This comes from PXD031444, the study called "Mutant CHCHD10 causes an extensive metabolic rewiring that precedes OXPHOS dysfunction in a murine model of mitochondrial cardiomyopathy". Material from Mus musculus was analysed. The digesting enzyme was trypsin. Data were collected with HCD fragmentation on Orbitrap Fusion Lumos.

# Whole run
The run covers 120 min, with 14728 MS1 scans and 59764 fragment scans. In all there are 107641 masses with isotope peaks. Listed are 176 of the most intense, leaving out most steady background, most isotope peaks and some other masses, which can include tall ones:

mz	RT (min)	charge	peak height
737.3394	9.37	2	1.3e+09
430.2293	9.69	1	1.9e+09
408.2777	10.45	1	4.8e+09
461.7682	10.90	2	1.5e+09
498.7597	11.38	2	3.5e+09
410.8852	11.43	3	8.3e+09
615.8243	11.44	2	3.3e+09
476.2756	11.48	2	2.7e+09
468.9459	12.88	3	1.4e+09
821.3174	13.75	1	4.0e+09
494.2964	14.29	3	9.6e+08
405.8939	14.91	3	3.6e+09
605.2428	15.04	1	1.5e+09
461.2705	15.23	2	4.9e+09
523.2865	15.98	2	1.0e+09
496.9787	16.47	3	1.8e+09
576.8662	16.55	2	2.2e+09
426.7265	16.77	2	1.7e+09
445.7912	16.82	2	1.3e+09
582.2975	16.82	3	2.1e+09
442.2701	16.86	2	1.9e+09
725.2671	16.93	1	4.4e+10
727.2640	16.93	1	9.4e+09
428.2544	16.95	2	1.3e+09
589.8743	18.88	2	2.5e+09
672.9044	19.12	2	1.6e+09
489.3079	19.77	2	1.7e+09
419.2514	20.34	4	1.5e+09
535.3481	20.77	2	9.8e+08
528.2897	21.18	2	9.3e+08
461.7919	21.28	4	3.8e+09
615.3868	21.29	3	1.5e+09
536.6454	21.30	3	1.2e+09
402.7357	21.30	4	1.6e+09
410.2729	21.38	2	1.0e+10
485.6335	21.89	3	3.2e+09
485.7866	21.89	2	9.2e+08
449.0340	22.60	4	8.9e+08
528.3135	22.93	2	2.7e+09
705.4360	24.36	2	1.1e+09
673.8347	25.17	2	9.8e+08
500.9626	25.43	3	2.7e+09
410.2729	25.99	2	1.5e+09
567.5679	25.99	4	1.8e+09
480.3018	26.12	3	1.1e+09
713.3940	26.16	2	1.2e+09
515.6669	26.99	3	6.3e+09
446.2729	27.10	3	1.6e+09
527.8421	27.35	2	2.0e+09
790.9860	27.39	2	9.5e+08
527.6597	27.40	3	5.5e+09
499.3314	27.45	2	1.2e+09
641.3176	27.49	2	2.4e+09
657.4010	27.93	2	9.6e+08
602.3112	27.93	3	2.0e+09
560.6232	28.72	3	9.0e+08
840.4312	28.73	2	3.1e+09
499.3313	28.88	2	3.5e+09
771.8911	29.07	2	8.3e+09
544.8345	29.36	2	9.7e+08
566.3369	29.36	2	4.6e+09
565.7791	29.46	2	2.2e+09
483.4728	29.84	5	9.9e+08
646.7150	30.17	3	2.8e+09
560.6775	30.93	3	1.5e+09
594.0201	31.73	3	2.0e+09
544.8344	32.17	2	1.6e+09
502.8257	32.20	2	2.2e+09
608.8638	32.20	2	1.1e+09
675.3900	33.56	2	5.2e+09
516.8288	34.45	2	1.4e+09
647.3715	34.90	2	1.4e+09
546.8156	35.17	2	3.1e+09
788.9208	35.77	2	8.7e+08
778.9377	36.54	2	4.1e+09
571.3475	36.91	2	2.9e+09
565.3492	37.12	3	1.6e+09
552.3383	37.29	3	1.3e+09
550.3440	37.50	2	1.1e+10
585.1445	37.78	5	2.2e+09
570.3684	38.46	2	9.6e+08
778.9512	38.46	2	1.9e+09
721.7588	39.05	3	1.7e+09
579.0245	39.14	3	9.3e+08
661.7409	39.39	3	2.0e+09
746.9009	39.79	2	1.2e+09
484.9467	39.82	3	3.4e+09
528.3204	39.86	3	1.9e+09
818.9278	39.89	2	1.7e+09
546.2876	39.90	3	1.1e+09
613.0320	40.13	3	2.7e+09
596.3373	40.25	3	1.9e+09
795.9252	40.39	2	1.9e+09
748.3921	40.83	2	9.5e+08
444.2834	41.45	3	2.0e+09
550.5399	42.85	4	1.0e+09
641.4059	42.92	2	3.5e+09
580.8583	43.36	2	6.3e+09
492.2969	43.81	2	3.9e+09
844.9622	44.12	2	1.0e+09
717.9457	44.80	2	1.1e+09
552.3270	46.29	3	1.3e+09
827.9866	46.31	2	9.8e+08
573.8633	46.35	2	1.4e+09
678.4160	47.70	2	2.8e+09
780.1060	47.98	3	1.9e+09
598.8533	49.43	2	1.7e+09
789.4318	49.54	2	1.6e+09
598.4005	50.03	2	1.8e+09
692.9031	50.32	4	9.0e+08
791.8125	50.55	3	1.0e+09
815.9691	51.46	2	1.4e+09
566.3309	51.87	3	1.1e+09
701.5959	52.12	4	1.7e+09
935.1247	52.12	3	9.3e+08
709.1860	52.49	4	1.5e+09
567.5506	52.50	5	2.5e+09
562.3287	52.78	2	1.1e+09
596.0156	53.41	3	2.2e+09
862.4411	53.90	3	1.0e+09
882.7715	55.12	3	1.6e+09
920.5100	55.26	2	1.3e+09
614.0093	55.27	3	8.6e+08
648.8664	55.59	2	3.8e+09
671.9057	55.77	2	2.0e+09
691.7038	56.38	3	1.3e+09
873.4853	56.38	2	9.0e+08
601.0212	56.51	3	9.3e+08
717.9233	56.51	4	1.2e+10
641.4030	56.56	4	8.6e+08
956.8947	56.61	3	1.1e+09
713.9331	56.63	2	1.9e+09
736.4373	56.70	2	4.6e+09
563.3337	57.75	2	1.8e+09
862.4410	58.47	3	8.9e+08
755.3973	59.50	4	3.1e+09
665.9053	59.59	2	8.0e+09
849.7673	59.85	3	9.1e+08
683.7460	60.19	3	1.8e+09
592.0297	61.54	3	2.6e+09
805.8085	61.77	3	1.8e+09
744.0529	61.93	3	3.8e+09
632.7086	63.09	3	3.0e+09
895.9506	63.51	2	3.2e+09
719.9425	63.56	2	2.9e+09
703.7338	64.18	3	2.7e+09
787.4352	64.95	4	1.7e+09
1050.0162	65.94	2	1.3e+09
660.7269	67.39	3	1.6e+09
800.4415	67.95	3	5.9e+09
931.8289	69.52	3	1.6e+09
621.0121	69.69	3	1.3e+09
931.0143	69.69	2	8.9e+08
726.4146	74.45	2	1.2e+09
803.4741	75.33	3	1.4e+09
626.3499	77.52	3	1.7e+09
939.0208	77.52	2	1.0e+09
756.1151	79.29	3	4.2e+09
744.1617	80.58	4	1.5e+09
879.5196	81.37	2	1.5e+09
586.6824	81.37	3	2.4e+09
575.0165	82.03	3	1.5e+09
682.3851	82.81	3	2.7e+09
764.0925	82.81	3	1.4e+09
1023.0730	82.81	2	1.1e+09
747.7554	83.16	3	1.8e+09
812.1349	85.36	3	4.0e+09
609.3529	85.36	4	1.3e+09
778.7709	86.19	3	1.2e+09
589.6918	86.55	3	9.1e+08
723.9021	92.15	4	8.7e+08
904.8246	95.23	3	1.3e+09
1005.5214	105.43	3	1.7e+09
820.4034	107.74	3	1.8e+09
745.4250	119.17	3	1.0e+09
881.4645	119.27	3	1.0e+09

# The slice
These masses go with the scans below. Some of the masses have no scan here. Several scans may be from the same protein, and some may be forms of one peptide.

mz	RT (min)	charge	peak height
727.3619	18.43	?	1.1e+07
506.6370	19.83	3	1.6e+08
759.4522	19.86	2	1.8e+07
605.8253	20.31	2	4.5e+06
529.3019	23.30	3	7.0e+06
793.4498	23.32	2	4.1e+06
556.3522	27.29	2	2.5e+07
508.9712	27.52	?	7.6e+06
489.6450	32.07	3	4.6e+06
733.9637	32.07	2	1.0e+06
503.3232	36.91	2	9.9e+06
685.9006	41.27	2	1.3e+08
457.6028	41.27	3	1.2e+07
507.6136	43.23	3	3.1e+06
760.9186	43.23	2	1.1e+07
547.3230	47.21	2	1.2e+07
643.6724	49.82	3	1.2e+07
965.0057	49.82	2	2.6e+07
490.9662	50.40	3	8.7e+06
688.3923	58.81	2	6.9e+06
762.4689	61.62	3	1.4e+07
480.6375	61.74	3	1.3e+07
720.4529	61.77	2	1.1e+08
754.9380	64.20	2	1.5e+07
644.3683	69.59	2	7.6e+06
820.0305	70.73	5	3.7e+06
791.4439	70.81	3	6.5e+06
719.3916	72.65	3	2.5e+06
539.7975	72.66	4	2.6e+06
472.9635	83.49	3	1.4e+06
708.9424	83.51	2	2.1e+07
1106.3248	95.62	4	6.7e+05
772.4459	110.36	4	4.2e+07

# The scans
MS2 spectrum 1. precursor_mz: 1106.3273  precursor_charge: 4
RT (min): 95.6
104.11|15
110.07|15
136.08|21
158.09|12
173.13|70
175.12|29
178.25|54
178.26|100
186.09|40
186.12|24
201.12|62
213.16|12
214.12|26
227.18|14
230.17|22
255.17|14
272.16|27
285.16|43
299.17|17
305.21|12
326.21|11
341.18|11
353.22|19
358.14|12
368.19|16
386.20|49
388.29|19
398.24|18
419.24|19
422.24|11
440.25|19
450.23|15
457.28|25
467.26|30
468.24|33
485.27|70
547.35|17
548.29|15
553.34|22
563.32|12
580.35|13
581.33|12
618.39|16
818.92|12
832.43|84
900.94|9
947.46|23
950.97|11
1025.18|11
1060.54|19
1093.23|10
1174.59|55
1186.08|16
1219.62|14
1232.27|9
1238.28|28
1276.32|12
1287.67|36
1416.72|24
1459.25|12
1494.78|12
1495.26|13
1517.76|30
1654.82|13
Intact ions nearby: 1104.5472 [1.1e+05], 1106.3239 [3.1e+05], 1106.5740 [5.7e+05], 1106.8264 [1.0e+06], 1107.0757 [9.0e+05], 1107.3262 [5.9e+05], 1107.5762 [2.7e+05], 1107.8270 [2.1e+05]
Annotated peaks: 832.43 = y7+, 173.13 = a2+, 485.27 = b5+, 201.12 = b2+, 1174.59 = y10+, 386.20 = b4+, 285.16 = internal-ANV, 186.09 = internal-AN, 1287.67 = y11+, 468.24 = b5-NH3+, 467.26 = b5-H2O+, 1517.76 = y13+, 175.12 = y1+, 272.16 = b3+, 214.12 = internal-NV, 457.28 = a5+, 186.12 = internal-NV-CO, 1416.72 = y12+, 947.46 = y8+, 136.08 = imm. Y, 419.24 = y3+, 1060.54 = y9+, 398.24 = internal-LANV, 547.35 = internal-GGK(tmtpro), 299.17 = internal-LAN, 368.19 = b4-H2O+, 618.39 = internal-AGGK(tmtpro), 110.07 = imm. H, 548.29 = y4+, 227.18 = internal-IL, 1654.82 = y14+, 580.35 = b6-H2O+, 1495.26 = b28-NH3++, 358.14 = internal-PME, 158.09 = y1-NH3+, 305.21 = tag ion, 581.33 = b6-NH3+, 213.16 = internal-VI, 818.92 = y14-H2O++, 1494.78 = b28-H2O++
Top candidate: SLANVILGGYGTTSTAGGK(tmtpro)PMEISGTHTEINLDNAVEMIR (confidence 90%)

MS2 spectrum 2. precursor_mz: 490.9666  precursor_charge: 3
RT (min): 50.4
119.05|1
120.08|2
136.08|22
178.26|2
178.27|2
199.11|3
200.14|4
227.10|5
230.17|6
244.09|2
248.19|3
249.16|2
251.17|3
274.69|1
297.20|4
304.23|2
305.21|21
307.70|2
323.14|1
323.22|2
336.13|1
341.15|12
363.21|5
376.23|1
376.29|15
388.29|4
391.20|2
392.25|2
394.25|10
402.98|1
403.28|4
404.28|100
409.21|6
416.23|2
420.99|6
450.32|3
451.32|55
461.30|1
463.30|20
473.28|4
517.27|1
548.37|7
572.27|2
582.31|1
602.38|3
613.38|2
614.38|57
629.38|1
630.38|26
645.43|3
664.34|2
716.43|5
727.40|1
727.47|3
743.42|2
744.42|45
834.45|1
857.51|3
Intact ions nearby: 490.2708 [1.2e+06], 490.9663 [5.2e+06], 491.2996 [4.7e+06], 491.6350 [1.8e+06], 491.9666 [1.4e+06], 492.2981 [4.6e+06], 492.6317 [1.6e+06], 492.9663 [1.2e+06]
Annotated peaks: 404.28 = b1+, 614.38 = y2+, 451.32 = y1+, 744.42 = b4+, 630.38 = b3+, 136.08 = imm. Y, 305.21 = tag ion, 376.29 = a1+, 341.15 = internal-PEN, 227.10 = internal-PE, 716.43 = a4+, 857.51 = b5+, 727.47 = y3+, 602.38 = a3+, 199.11 = internal-PE-CO, 391.20 = internal-NIY, 307.70 = y2++, 244.09 = internal-EN, 727.40 = b4-NH3+, 323.14 = internal-PEN-H2O
Top candidate: (tmtpro)-VPENIYK(tmtpro) (confidence 99%)

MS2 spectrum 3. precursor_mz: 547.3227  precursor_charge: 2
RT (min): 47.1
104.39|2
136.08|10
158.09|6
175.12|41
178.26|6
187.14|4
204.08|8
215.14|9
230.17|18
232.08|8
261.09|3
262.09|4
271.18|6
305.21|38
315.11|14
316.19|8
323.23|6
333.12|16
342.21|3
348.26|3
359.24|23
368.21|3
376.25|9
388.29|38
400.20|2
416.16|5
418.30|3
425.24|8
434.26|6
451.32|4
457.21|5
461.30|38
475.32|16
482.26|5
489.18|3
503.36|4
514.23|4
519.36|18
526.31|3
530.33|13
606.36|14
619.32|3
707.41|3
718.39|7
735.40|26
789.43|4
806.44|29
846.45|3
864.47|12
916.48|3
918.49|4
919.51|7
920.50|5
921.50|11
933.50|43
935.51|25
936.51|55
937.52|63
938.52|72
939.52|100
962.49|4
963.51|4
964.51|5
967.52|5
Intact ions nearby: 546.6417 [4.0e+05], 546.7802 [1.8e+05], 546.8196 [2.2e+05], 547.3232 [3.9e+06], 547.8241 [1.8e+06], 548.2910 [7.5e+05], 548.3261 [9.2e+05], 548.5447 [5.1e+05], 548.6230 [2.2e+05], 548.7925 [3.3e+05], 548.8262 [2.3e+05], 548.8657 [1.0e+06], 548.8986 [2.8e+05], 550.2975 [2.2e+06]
Annotated peaks: 175.12 = y1+, 305.21 = tag ion, 806.44 = b5+, 735.40 = b4+, 359.24 = y3+, 475.32 = b2+, 606.36 = b3+, 376.25 = b1+, 718.39 = y6+, 158.09 = y1-NH3+, 271.18 = y2-NH3+, 342.21 = y3-NH3+, 707.41 = a4+, 619.32 = y5+, 348.26 = a1+
Top candidate: (tmtpro)-AVMEALR (confidence 99%)

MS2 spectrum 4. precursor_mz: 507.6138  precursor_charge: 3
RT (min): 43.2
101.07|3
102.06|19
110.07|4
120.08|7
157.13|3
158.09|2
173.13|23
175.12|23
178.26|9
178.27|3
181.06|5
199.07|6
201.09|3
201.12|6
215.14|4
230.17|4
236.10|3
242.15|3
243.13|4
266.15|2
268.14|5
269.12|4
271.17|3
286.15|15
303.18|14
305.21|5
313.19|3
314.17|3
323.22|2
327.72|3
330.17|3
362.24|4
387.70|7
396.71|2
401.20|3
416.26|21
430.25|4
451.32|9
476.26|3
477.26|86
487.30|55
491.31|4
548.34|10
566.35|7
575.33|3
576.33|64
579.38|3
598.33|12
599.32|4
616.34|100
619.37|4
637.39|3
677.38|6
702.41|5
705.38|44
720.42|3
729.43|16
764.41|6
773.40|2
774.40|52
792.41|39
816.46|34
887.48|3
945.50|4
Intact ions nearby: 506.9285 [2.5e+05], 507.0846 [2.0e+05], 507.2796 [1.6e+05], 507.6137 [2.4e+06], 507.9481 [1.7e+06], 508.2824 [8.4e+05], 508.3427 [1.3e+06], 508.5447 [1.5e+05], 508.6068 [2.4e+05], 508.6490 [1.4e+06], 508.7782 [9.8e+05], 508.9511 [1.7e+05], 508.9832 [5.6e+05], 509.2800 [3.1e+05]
Annotated peaks: 616.34 = y5+, 477.26 = b2+, 576.33 = b3+, 487.30 = y4+, 774.40 = b5-H2O+, 705.38 = b4+, 792.41 = b5+, 816.46 = y7+, 175.12 = y1+, 173.13 = internal-SI-CO, 416.26 = y3+, 102.06 = imm. E, 729.43 = y6+, 286.15 = y2-NH3+, 303.18 = y2+, 598.33 = y5-H2O+, 548.34 = a3+, 201.12 = internal-SI, 764.41 = a5+, 677.38 = a4+, 305.21 = tag ion, 243.13 = internal-IE, 362.24 = b1+, 599.32 = y5-NH3+, 945.50 = y8+, 215.14 = internal-IE-CO, 201.09 = internal-EA, 887.48 = b6-H2O+, 101.07 = imm. Q, 401.20 = internal-SIEA, 313.19 = internal-AIQ, 314.17 = internal-IEA, 330.17 = internal-ESI, 242.15 = internal-IQ, 158.09 = y1-NH3+
Top candidate: (tmtpro)-GDVESIEAIQR (confidence 99%)

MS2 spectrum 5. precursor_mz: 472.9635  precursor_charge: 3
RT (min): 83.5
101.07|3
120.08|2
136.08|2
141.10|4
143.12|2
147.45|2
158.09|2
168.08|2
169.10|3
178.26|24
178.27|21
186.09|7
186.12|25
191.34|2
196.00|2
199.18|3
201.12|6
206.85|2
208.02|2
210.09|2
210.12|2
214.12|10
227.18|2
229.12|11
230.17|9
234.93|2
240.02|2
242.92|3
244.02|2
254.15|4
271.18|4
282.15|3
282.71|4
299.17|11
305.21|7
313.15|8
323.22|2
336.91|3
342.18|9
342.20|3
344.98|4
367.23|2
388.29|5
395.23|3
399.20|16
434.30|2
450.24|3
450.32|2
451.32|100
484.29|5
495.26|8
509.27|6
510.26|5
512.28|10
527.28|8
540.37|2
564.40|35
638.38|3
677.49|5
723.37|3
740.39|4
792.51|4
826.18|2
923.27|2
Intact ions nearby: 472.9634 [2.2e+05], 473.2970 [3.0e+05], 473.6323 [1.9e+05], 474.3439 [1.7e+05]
Annotated peaks: 451.32 = y1+, 564.40 = y2+, 186.12 = a2+, 399.20 = b4+, 299.17 = internal-QGI, 229.12 = internal-ID, 512.28 = b5+, 214.12 = b2+, 342.18 = b3+, 495.26 = b5-NH3+, 186.09 = internal-QG, 305.21 = tag ion, 201.12 = internal-ID-CO, 484.29 = a5+, 677.49 = y3+, 792.51 = y4+, 282.71 = y2++, 740.39 = b7+, 101.07 = imm. Q, 199.18 = internal-II-CO, 342.20 = internal-IID, 723.37 = b7-NH3+, 434.30 = y1-NH3+, 227.18 = internal-II, 158.09 = internal-QG-CO
Top candidate: NVQGIIDILK(tmtpro) (confidence 99%)

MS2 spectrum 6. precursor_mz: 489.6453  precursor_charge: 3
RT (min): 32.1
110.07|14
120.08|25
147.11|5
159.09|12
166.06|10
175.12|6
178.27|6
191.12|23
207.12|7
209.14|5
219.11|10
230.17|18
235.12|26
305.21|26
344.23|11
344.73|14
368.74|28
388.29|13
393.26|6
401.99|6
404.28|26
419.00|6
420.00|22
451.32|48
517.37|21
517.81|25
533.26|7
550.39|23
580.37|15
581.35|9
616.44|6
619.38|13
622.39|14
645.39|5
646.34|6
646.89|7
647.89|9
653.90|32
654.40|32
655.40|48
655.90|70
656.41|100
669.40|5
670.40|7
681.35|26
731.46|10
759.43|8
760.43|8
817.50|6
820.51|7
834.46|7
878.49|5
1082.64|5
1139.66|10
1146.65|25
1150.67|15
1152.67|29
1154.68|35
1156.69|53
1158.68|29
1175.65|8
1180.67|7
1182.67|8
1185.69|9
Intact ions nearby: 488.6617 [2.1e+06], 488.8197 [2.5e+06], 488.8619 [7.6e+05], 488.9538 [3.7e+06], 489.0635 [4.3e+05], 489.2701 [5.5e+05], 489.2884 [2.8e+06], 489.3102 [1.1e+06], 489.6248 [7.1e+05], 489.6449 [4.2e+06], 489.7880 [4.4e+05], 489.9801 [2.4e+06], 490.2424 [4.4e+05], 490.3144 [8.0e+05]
Annotated peaks: 451.32 = y1+, 368.74 = y3++, 305.21 = tag ion, 404.28 = b1+, 517.37 = b2+, 580.37 = y2+, 731.46 = b4+, 834.46 = y4-NH3+, 616.44 = b3+
Top candidate: (tmtpro)-VLVDREK(tmtpro) (confidence 90%)

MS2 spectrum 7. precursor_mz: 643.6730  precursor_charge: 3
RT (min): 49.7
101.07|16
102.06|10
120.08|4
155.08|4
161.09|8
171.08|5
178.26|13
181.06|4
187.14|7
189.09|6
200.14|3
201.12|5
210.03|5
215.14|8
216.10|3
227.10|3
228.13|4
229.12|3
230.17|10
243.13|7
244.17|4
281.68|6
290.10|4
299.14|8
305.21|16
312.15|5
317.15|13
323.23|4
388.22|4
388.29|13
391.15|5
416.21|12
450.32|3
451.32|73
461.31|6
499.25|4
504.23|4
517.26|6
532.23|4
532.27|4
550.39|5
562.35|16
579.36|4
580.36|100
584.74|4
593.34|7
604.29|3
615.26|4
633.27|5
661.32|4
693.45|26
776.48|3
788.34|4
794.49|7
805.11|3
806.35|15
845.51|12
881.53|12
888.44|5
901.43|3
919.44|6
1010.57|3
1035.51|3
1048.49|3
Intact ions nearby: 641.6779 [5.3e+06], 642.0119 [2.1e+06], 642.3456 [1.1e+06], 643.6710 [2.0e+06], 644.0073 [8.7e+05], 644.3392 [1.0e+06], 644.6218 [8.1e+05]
Annotated peaks: 580.36 = y2+, 451.32 = y1+, 693.45 = y3+, 562.35 = y2-H2O+, 101.07 = imm. Q, 305.21 = tag ion, 806.35 = b8+, 317.15 = b3+, 881.53 = y5+, 416.21 = b4+, 102.06 = imm. E, 215.14 = internal-TL, 161.09 = a2+, 299.14 = b3-H2O+, 243.13 = internal-LE, 794.49 = y4+, 187.14 = internal-TL-CO, 189.09 = b2+, 517.26 = b5+, 919.44 = b9+, 281.68 = y2-H2O++, 171.08 = b2-H2O+, 201.12 = internal-VT, 391.15 = internal-TSSD, 388.22 = a4+, 788.34 = b8-H2O+, 290.10 = internal-SSD, 228.13 = internal-QV, 499.25 = b5-H2O+, 604.29 = b6+, 229.12 = internal-DL, 216.10 = internal-SQ, 200.14 = internal-QV-CO, 901.43 = b9-H2O+, 776.48 = y4-H2O+, 1010.57 = y6+, 1048.49 = b10+
Top candidate: TSQVTSSDLESTLEK(tmtpro) (confidence 99%)

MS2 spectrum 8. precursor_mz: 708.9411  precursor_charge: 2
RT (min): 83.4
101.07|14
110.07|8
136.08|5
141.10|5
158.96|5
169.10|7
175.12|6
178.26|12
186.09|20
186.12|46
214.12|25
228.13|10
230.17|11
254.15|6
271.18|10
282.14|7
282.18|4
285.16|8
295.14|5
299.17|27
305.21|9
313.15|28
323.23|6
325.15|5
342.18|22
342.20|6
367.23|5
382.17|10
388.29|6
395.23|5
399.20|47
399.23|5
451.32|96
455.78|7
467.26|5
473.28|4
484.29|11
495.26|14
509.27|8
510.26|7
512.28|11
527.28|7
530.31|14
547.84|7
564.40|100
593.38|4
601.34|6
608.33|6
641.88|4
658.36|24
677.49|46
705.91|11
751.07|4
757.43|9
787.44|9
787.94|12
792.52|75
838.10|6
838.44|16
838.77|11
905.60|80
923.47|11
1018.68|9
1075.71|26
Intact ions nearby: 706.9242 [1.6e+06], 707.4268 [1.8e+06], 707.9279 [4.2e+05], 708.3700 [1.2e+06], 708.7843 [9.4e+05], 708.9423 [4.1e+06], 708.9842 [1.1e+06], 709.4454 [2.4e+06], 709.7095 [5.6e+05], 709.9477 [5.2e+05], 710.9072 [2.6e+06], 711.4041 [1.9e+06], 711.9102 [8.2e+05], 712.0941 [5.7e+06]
Same neutral mass as scan 5, at another charge and at about the same time. Shared peaks include that scan's b2+, b3+, b4+, b5+, y1+, y2+, y3+ and y4+.
Annotated peaks: 564.40 = y2+, 451.32 = y1+, 905.60 = y5+, 792.52 = y4+, 399.20 = b4+, 677.49 = y3+, 186.12 = a2+, 299.17 = internal-QGI, 1075.71 = y7+, 214.12 = b2+, 342.18 = b3+, 186.09 = internal-QG, 495.26 = b5-NH3+, 101.07 = imm. Q, 484.29 = a5+, 512.28 = b5+, 382.17 = b4-NH3+, 228.13 = internal-VQ, 1018.68 = y6+, 305.21 = tag ion, 285.16 = internal-VQG, 342.20 = internal-IID, 399.23 = internal-GIID, 325.15 = b3-NH3+, 593.38 = y8-H2O++
Top candidate: NVQGIIDILK(tmtpro) (confidence 99%)

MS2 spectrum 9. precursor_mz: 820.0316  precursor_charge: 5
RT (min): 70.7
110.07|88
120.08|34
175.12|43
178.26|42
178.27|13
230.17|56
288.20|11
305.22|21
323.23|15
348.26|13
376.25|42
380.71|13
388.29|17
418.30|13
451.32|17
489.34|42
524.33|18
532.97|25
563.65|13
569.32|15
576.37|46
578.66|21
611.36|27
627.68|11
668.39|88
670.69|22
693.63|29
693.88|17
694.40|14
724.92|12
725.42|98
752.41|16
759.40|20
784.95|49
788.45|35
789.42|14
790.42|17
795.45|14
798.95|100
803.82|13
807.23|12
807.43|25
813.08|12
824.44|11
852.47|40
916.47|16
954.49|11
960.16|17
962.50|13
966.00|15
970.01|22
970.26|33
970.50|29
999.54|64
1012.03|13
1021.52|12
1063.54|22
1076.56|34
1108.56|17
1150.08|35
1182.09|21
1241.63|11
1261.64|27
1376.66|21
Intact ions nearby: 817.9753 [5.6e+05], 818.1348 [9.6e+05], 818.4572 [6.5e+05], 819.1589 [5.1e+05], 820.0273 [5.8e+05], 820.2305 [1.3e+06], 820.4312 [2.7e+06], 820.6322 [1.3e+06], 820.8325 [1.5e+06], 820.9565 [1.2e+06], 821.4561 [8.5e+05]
Annotated peaks: 798.95 = b9++, 725.42 = b8++, 110.07 = imm. H, 668.39 = b7++, 999.54 = y9-CH4SO+, 576.37 = b3+, 175.12 = y1+, 376.25 = b1+, 489.34 = b2+, 852.47 = y8-CH4SO+, 788.45 = b5+, 1150.08 = y17-CH4SO++, 120.08 = imm. F, 1076.56 = y16-CH4SO++, 1261.64 = y11-CH4SO+, 611.36 = y5+, 807.43 = parent-CH4SO^5 13C, 670.69 = b12+++, 1063.54 = y9+, 305.22 = tag ion, 1182.09 = y17++, 578.66 = b10+++, 1376.66 = y12-CH4SO+, 524.33 = y4+, 1108.56 = y16++, 916.47 = y8+, 795.45 = y7-CH4SO+, 694.40 = y6-CH4SO+, 348.26 = a1+, 807.23 = parent-CH4SO^5, 288.20 = y2+, 627.68 = b11+++
Top candidate: (tmtpro)-AISPDK(tmtpro)DNFHFEVK(tmtpro)DDFDFGTM(ox)SHVIR (confidence 99%)

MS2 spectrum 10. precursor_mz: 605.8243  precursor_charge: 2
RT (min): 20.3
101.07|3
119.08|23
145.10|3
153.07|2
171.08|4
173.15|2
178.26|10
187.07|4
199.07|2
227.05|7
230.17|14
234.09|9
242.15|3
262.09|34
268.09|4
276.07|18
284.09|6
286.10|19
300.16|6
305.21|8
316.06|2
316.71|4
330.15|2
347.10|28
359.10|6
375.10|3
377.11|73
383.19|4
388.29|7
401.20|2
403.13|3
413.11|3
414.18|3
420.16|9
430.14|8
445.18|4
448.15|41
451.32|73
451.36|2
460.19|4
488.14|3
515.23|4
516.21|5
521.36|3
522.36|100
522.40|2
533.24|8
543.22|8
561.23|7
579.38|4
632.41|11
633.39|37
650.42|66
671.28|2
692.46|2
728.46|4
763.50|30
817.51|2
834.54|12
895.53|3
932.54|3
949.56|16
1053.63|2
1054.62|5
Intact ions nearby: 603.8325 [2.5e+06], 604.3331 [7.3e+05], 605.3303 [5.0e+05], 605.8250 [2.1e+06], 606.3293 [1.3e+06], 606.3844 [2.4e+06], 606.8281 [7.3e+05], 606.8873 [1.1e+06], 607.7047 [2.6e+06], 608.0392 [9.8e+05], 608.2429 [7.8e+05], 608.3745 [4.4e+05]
Annotated peaks: 522.36 = y2+, 377.11 = b3+, 451.32 = y1+, 650.42 = y3+, 448.15 = b4+, 633.39 = y3-NH3+, 262.09 = b2+, 763.50 = y4+, 347.10 = internal-C(cam)DA, 276.07 = internal-C(cam)D, 949.56 = y6+, 834.54 = y5+, 632.41 = y3-H2O+, 234.09 = a2+, 420.16 = a4+, 305.21 = tag ion, 430.14 = b4-H2O+, 543.22 = b5-H2O+, 533.24 = a5+, 561.23 = b5+, 300.16 = internal-DAL, 359.10 = b3-H2O+, 187.07 = internal-DA, 460.19 = internal-C(cam)DAL, 242.15 = internal-LQ, 101.07 = imm. Q, 932.54 = y6-NH3+, 817.51 = y5-NH3+, 671.28 = b6-H2O+
Top candidate: TC(cam)DALQAK(tmtpro) (confidence 99%)

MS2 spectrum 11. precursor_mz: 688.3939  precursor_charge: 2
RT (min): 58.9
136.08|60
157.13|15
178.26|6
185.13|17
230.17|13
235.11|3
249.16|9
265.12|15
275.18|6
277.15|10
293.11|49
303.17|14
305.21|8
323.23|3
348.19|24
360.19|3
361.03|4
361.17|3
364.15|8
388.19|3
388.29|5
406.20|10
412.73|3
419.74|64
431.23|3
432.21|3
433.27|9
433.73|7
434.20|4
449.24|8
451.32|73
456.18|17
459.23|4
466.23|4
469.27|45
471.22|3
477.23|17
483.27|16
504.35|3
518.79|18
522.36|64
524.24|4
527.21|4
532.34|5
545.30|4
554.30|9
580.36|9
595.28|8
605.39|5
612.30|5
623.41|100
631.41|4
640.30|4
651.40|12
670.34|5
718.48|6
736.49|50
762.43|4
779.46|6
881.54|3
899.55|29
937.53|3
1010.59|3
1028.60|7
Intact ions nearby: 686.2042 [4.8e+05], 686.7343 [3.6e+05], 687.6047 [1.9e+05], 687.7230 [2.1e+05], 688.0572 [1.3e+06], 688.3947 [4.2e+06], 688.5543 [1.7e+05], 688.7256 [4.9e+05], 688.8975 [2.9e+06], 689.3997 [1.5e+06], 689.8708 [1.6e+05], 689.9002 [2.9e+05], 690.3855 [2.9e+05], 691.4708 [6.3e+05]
Annotated peaks: 623.41 = y3+, 451.32 = y1+, 522.36 = y2+, 136.08 = imm. Y, 736.49 = y4+, 293.11 = internal-YE, 899.55 = y5+, 348.19 = b3+, 477.23 = b4+, 456.18 = internal-YEY, 185.13 = b2+, 265.12 = internal-YE-CO, 157.13 = a2+, 277.15 = internal-LY, 406.20 = internal-LYE, 249.16 = internal-LY-CO, 305.21 = tag ion, 449.24 = a4+, 1028.60 = y6+, 718.48 = y4-H2O+, 612.30 = a5+, 605.39 = y3-H2O+, 459.23 = b4-H2O+, 640.30 = b5+, 1010.59 = y6-H2O+, 388.19 = internal-LYE-H2O, 504.35 = y2-H2O+, 881.54 = y5-H2O+
Top candidate: ALYEYLTAK(tmtpro) (confidence 99%)

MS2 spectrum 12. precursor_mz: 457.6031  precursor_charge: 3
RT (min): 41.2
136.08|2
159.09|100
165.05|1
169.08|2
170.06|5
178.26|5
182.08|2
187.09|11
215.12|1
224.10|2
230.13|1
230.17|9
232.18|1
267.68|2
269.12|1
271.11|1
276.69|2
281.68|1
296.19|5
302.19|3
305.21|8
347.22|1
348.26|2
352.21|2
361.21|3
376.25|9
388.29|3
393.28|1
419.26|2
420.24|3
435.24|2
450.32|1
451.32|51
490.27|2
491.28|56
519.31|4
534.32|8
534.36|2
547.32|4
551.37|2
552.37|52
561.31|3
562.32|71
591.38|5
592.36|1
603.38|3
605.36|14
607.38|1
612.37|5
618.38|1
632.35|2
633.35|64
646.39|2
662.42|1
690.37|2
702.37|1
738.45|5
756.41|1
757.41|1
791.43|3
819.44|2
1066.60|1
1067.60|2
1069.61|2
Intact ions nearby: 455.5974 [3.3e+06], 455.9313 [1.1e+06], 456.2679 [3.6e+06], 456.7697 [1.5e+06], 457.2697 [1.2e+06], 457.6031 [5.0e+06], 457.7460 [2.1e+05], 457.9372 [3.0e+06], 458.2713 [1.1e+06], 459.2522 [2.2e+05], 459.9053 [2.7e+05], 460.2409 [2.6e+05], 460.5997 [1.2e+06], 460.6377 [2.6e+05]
Annotated peaks: 159.09 = imm. W, 562.32 = b3+, 633.35 = b4+, 491.28 = b2+, 552.37 = y2+, 451.32 = y1+, 605.36 = a4+, 376.25 = b1+, 305.21 = tag ion, 534.32 = a3+, 738.45 = y3+, 361.21 = y3-NH3++, 276.69 = y2++, 348.26 = a1+, 534.36 = y2-H2O+, 267.68 = y2-H2O++, 819.44 = b5+
Top candidate: (tmtpro)-ADAAWTK(tmtpro) (confidence 99%)

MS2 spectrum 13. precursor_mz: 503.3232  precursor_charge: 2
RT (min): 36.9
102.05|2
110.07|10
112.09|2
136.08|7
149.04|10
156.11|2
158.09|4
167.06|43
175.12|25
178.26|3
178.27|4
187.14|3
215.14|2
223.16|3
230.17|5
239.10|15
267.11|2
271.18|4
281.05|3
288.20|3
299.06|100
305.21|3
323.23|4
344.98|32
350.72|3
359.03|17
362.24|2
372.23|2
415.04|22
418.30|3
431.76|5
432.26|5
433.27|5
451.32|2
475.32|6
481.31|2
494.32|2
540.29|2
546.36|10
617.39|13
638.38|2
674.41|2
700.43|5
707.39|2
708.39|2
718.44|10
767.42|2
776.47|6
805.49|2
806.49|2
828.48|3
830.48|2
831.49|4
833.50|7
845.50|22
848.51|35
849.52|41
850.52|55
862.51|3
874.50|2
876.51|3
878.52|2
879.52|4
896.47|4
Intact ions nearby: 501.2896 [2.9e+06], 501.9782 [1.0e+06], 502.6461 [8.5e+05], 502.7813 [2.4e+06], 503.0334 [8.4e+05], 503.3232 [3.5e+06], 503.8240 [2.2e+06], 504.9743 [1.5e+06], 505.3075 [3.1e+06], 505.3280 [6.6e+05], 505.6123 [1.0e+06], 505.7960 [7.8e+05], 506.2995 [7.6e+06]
Annotated peaks: 175.12 = y1+, 617.39 = b4+, 546.36 = b3+, 718.44 = b5+, 433.27 = b2+, 700.43 = b5-H2O+, 158.09 = y1-NH3+, 271.18 = y2-NH3+, 305.21 = tag ion, 288.20 = y2+, 494.32 = parent-H2O++, 372.23 = y3-NH3+, 112.09 = imm. R-NH3, 362.24 = b1+
Top candidate: (tmtpro)-GALATLR (confidence 90%)

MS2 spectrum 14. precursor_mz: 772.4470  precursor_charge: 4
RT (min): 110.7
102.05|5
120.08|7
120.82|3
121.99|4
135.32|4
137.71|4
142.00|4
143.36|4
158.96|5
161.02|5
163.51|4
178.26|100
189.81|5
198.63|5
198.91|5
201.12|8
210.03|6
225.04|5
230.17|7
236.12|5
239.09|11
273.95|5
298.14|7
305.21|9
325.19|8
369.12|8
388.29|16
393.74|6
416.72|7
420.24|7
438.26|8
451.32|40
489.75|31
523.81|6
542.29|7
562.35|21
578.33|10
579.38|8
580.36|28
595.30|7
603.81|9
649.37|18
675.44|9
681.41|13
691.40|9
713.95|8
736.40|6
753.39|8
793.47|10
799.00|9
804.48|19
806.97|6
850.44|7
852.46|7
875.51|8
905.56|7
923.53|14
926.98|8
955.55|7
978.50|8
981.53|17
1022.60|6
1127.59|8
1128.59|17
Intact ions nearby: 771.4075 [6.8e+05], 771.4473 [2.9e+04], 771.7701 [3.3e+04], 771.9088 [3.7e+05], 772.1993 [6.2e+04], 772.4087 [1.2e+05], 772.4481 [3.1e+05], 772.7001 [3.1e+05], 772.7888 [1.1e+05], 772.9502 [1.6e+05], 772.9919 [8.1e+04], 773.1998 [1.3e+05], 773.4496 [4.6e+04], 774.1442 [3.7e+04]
Annotated peaks: 451.32 = y1+, 580.36 = y2+, 562.35 = y2-H2O+, 649.37 = b3+, 923.53 = y5+, 681.41 = y3+, 578.33 = b2+, 675.44 = internal-LEK(tmtpro), 305.21 = tag ion, 978.50 = b6+, 905.56 = y10++, 850.44 = b5+, 1022.60 = y6+, 736.40 = b4+, 102.05 = imm. E
Top candidate: (tmtpro)-C(cam)IASNQVEALEK(tmtpro)LVELTEK(tmtpro) (confidence 99%)

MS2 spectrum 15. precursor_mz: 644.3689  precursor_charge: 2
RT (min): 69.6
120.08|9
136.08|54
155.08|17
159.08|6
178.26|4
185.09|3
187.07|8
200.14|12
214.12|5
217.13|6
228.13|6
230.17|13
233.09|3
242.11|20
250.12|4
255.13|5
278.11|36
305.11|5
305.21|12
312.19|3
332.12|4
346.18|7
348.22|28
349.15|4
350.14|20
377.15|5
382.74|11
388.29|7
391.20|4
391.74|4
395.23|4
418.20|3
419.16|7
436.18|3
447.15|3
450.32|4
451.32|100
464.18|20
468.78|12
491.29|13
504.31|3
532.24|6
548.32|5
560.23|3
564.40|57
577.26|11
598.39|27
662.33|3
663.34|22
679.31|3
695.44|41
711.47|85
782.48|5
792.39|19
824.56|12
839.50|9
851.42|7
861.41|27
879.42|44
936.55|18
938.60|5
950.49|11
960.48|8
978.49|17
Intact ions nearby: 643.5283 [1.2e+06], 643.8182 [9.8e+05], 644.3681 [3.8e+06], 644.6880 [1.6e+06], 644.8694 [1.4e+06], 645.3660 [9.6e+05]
Annotated peaks: 451.32 = y1+, 711.47 = y3+, 564.40 = y2+, 136.08 = imm. Y, 278.11 = internal-YN, 464.18 = b4+, 350.14 = b3+, 305.21 = tag ion, 824.56 = y4+, 200.14 = internal-NI-CO, 577.26 = b5+, 120.08 = imm. F, 187.07 = b2+, 228.13 = internal-NI, 159.08 = a2+, 938.60 = y5+, 391.20 = internal-YNI, 250.12 = internal-YN-CO, 332.12 = b3-H2O+, 349.15 = internal-AYN, 436.18 = a4+, 560.23 = b5-NH3+, 447.15 = b4-NH3+
Top candidate: DAYNIFLK(tmtpro) (confidence 99%)

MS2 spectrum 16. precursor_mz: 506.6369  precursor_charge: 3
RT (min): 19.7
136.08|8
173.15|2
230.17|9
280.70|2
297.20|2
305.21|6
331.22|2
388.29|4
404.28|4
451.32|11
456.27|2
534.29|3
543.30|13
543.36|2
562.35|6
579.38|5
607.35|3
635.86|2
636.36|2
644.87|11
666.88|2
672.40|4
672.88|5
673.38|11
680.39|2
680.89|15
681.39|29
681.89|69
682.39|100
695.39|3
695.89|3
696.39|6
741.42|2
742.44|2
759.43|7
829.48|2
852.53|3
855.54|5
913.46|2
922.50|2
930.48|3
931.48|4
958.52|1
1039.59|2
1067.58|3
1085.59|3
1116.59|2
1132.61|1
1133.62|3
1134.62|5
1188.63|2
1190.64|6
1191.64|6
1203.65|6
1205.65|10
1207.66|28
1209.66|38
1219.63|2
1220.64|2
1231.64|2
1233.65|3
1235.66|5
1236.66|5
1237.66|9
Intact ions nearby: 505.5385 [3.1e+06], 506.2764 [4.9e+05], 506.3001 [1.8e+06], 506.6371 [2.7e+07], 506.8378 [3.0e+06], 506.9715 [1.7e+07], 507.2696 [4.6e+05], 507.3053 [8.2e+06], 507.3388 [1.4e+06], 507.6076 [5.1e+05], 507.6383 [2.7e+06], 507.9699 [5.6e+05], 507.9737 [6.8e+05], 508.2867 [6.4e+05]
Annotated peaks: 451.32 = y1+, 136.08 = imm. Y, 759.43 = b4-NH3+, 305.21 = tag ion, 562.35 = y2-NH3+, 579.38 = y2+, 672.40 = b3-NH3+, 404.28 = b1+, 534.29 = b6++, 1067.58 = b6+, 543.36 = b2-NH3+, 742.44 = y3+, 829.48 = y4+, 922.50 = b5-NH3+, 280.70 = b2++, 1039.59 = a6+, 958.52 = y5+
Top candidate: (tmtpro)-VRESYQK(tmtpro) (confidence 90%)

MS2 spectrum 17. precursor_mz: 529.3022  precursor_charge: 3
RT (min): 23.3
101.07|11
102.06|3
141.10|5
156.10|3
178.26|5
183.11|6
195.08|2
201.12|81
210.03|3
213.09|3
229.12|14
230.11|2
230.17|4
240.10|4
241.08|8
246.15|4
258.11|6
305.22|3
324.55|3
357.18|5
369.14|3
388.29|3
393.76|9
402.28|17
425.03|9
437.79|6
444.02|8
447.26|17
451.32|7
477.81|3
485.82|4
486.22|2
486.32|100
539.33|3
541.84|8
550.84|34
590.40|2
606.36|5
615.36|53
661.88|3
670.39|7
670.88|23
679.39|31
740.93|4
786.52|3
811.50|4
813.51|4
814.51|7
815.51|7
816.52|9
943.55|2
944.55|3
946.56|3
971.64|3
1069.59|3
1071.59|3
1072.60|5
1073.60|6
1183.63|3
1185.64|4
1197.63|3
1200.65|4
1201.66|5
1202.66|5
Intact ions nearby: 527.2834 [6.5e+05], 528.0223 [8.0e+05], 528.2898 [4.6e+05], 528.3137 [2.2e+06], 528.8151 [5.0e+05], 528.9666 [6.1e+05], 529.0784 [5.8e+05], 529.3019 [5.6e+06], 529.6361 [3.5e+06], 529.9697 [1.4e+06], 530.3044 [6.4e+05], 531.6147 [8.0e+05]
Annotated peaks: 486.32 = y6++, 201.12 = a2+, 615.36 = y8++, 550.84 = y7++, 679.39 = y9++, 670.88 = y9-NH3++, 402.28 = y4++, 229.12 = b2+, 101.07 = imm. Q, 393.76 = y4-NH3++, 541.84 = y7-H2O++, 670.39 = y9-H2O++, 451.32 = y1+, 437.79 = y5++, 258.11 = internal-QE, 606.36 = y8-H2O++, 357.18 = b3+, 240.10 = internal-QE-H2O, 305.22 = tag ion, 786.52 = y4-NH3+, 477.81 = y6-NH3++, 102.06 = imm. E, 971.64 = y6+, 230.11 = internal-QE-CO, 590.40 = y2-NH3+, 486.22 = b4+
Top candidate: DLQEEPAPVRK(tmtpro) (confidence 99%)

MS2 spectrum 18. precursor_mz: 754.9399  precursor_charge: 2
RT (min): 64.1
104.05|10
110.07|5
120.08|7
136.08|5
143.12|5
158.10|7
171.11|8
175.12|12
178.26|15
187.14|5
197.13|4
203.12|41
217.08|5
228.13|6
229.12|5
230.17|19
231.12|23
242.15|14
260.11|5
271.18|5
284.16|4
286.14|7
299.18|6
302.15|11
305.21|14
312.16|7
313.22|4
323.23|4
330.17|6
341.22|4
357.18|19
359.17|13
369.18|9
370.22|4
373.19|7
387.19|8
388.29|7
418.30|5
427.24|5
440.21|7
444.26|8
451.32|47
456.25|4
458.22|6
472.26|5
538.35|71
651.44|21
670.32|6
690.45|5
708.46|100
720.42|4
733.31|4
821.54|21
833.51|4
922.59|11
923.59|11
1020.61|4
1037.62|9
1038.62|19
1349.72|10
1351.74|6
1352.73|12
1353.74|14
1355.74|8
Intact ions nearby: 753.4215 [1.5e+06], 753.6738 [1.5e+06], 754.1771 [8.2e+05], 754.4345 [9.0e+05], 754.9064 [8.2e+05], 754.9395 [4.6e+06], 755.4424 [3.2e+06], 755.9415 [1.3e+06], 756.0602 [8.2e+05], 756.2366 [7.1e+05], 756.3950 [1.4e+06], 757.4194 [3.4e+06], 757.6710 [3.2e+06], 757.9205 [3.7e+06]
Annotated peaks: 708.46 = y4+, 538.35 = y2+, 451.32 = y1+, 203.12 = a2+, 231.12 = b2+, 821.54 = y5+, 651.44 = y3+, 357.18 = internal-AGLD, 305.21 = tag ion, 242.15 = internal-AGL, 359.17 = b4+, 923.59 = y6+ 13C, 302.15 = b3+, 922.59 = y6+, 104.05 = imm. M, 1037.62 = y7+, 171.11 = internal-VA, 444.26 = a5+, 387.19 = internal-GLDT, 312.16 = internal-LDT-H2O, 286.14 = internal-GLD, 228.13 = internal-VAG, 670.32 = b7-H2O+, 330.17 = internal-LDT, 217.08 = internal-DT, 472.26 = b5+, 229.12 = internal-LD, 690.45 = y4-H2O+, 143.12 = internal-VA-CO, 341.22 = internal-VAGL
Top candidate: MVAGLDTIGLSK(tmtpro) (confidence 99%)

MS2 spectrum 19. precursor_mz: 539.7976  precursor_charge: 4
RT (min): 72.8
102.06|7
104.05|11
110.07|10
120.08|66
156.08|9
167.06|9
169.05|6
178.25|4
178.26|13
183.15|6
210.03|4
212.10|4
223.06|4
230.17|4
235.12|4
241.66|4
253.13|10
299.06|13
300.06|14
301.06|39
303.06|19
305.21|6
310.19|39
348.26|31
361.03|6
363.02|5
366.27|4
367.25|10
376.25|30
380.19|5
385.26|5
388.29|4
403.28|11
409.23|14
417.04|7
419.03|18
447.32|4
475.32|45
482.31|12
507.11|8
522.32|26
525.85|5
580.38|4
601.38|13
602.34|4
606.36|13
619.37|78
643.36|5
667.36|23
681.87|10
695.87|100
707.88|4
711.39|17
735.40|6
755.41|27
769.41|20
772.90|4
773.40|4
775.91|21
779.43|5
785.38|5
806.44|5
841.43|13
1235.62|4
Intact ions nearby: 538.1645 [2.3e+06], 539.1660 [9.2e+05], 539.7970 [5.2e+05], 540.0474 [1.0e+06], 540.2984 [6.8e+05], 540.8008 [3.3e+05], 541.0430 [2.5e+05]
Against scan 3, the neutral mass is about 1062.53 Da heavier. Shared peaks include scan 3's b1+, b2+, b3+, b4+ and b5+.
Annotated peaks: 695.87 = b10++, 619.37 = y5+, 120.08 = imm. F, 475.32 = b2+, 310.19 = y5++, 348.26 = a1+, 376.25 = b1+, 522.32 = y4+, 667.36 = b9++, 775.91 = y13++, 769.41 = b11++, 711.39 = y12++, 409.23 = y3+, 606.36 = b3+, 841.43 = y14++, 104.05 = imm. M, 110.07 = imm. H, 253.13 = y2+, 367.25 = internal-PIR, 156.08 = y1+, 102.06 = imm. E, 735.40 = b4+, 305.21 = tag ion, 806.44 = b5+, 447.32 = a2+, 235.12 = y2-H2O+, 602.34 = y5-NH3+
Top candidate: (tmtpro)-AVMEALREEGFPIRPH (confidence 99%)

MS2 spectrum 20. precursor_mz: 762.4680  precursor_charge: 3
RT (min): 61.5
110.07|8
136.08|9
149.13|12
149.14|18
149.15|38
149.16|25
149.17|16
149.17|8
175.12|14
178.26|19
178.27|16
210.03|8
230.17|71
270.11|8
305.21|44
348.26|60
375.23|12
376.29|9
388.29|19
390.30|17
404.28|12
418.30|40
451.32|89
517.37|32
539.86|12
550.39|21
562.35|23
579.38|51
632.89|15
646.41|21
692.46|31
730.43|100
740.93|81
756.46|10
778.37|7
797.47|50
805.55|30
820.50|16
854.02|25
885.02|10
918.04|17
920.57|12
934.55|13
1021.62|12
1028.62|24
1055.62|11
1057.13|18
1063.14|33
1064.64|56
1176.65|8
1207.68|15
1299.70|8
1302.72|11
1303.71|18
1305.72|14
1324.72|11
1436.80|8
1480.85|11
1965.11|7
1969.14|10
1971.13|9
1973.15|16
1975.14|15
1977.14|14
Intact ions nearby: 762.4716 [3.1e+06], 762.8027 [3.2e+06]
Annotated peaks: 451.32 = y1+, 740.93 = b8++, 579.38 = y2+, 797.47 = b9++, 305.21 = tag ion, 418.30 = b1+, 517.37 = b2+, 692.46 = y3+, 805.55 = y4+, 854.02 = b10++, 562.35 = y2-NH3+, 646.41 = b3+, 918.04 = b11++, 390.30 = a1+, 820.50 = y9++, 1207.68 = y8+, 632.89 = b6++, 934.55 = y11++, 1021.62 = y6+, 539.86 = b4++, 920.57 = y5+, 1480.85 = b8+, 885.02 = y10++, 756.46 = parent-H2O+++
Top candidate: (tmtpro)-LVEK(tmtpro)GETDLIQK(tmtpro) (confidence 99%)

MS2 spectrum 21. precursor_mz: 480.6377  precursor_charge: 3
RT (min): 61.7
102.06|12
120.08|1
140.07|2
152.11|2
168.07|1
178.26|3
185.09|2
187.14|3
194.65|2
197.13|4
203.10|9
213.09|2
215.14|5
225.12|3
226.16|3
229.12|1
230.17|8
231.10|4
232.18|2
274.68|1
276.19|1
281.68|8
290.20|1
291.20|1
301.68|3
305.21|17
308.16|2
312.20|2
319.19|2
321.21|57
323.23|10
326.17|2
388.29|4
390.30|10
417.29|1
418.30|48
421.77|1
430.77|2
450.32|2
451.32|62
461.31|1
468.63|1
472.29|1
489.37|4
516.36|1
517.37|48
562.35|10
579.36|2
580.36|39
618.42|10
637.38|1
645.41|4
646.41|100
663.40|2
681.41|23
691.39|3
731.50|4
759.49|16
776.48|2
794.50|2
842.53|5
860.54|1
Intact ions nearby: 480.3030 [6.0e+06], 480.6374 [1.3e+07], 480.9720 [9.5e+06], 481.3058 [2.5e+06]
Against scan 14, this peptide measures about 1646.87 Da lighter. Shared peaks include scan 14's y1+, y2+ and y3+.
Annotated peaks: 646.41 = b3+, 451.32 = y1+, 517.37 = b2+, 418.30 = b1+, 580.36 = y2+, 681.41 = y3+, 305.21 = tag ion, 759.49 = b4+, 102.06 = imm. E, 618.42 = a3+, 562.35 = y2-H2O+, 390.30 = a1+, 203.10 = internal-TE-CO, 281.68 = y2-H2O++, 842.53 = b5-H2O+, 215.14 = internal-LT, 231.10 = internal-TE, 197.13 = internal-LT-H2O, 489.37 = a2+, 731.50 = a4+, 226.16 = y1++, 187.14 = internal-LT-CO, 663.40 = y3-H2O+, 794.50 = y4+, 213.09 = internal-TE-H2O, 776.48 = y4-H2O+, 229.12 = internal-VE, 860.54 = b5+
Top candidate: (tmtpro)-LVELTEK(tmtpro) (confidence 99%)

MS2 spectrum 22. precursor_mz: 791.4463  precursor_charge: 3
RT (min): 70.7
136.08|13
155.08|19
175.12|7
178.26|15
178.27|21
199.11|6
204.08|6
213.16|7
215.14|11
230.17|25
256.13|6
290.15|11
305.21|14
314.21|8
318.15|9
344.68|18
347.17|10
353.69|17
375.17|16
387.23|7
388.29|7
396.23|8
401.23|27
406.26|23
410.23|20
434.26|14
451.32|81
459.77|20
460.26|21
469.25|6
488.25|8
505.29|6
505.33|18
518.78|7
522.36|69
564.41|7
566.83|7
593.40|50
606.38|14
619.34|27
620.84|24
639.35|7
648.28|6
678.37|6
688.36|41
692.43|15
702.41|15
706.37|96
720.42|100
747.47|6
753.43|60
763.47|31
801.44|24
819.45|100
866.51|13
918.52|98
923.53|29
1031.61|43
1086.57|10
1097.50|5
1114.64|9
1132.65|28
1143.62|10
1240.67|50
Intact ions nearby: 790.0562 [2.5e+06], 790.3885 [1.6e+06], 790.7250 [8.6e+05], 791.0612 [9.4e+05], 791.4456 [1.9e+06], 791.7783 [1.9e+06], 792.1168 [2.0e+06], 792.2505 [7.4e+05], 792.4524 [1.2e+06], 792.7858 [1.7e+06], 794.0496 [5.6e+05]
Annotated peaks: 819.45 = b5+, 918.52 = b6+, 706.37 = b4+, 451.32 = y1+, 522.36 = y2+, 753.43 = y4+, 1240.67 = y9+, 593.40 = y3+, 1031.61 = b7+, 688.36 = b4-H2O+, 923.53 = y6+, 1132.65 = b8+, 619.34 = b3+, 620.84 = y9++, 801.44 = b5-H2O+, 406.26 = a1+, 155.08 = internal-PG, 505.33 = y2-NH3+, 375.17 = internal-PGYG, 434.26 = b1+, 305.21 = tag ion, 866.51 = y5+, 136.08 = imm. Y, 215.14 = internal-IT, 1143.62 = y8+, 1114.64 = b8-H2O+, 318.15 = internal-PGY, 314.21 = internal-VIT, 488.25 = internal-PGYGL, 213.16 = internal-IV, 505.29 = b2+, 199.11 = internal-TP, 256.13 = internal-TPG, 678.37 = a4+, 648.28 = internal-PGYGLC(cam)
Top candidate: (tmtpro)-EANSIVITPGYGLC(cam)AAK(tmtpro) (confidence 99%)

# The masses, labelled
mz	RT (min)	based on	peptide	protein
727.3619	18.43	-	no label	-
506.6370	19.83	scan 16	(tmtpro)-VRESYQK(tmtpro)	Nnt
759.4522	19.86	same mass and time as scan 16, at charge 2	(tmtpro)-VRESYQK(tmtpro)	Nnt
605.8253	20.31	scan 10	TC(cam)DALQAK(tmtpro)	Nnt
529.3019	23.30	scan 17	DLQEEPAPVRK(tmtpro)	Lrpprc
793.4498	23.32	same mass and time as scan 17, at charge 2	DLQEEPAPVRK(tmtpro)	Lrpprc
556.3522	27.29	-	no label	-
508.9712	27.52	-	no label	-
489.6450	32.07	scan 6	(tmtpro)-VLVDREK(tmtpro)	Lrpprc
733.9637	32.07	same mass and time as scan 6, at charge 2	(tmtpro)-VLVDREK(tmtpro)	Lrpprc
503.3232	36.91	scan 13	(tmtpro)-GALATLR	Lrpprc
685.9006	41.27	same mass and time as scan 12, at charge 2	(tmtpro)-ADAAWTK(tmtpro)	Lrpprc
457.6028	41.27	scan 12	(tmtpro)-ADAAWTK(tmtpro)	Lrpprc
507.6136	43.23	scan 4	(tmtpro)-GDVESIEAIQR	Lrpprc
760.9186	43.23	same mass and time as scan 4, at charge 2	(tmtpro)-GDVESIEAIQR	Lrpprc
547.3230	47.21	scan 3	(tmtpro)-AVMEALR	Lrpprc
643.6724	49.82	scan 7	TSQVTSSDLESTLEK(tmtpro)	Lrpprc
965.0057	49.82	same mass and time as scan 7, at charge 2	TSQVTSSDLESTLEK(tmtpro)	Lrpprc
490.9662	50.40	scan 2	(tmtpro)-VPENIYK(tmtpro)	Lrpprc
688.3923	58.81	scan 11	ALYEYLTAK(tmtpro)	Lrpprc
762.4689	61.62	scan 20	(tmtpro)-LVEK(tmtpro)GETDLIQK(tmtpro)	Lrpprc
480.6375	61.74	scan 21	(tmtpro)-LVELTEK(tmtpro)	Lrpprc
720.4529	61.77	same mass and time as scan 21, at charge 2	(tmtpro)-LVELTEK(tmtpro)	Lrpprc
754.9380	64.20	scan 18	MVAGLDTIGLSK(tmtpro)	Lrpprc
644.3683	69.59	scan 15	DAYNIFLK(tmtpro)	Lrpprc
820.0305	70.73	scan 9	(tmtpro)-AISPDK(tmtpro)DNFHFEVK(tmtpro)DDFDFGTM(ox)SHVIR	Nnt
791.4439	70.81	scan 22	(tmtpro)-EANSIVITPGYGLC(cam)AAK(tmtpro)	Nnt
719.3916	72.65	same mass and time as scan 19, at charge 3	(tmtpro)-AVMEALREEGFPIRPH	Lrpprc
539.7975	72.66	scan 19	(tmtpro)-AVMEALREEGFPIRPH	Lrpprc
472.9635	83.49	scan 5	NVQGIIDILK(tmtpro)	Lrpprc
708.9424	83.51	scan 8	NVQGIIDILK(tmtpro)	Lrpprc
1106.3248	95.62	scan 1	SLANVILGGYGTTSTAGGK(tmtpro)PMEISGTHTEINLDNAVEMIR	Nnt
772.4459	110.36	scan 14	(tmtpro)-C(cam)IASNQVEALEK(tmtpro)LVELTEK(tmtpro)	Lrpprc

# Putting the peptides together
- Scans 1, 9, 10, 16 and 22: 5 peptides of NAD(P) transhydrogenase, mitochondrial (Nnt, Q61941). These scans cover residues 398-424, 883-939 and 1072-1086 of its 1086 residues.
- Scans 2, 3, 4, 5, 6, 7, 8, 11, 12, 13, 14, 15, 17, 18, 19, 20 and 21: 16 peptides of Leucine-rich PPR motif-containing protein, mitochondrial (Lrpprc, Q6PB66). These scans cover residues 67-77, 424-439, 453-462, 617-623, 643-649, 655-669, 864-875, 929-947, 973-979, 1049-1056, 1121-1127, 1152-1174 and 1337-1345 of its 1392 residues.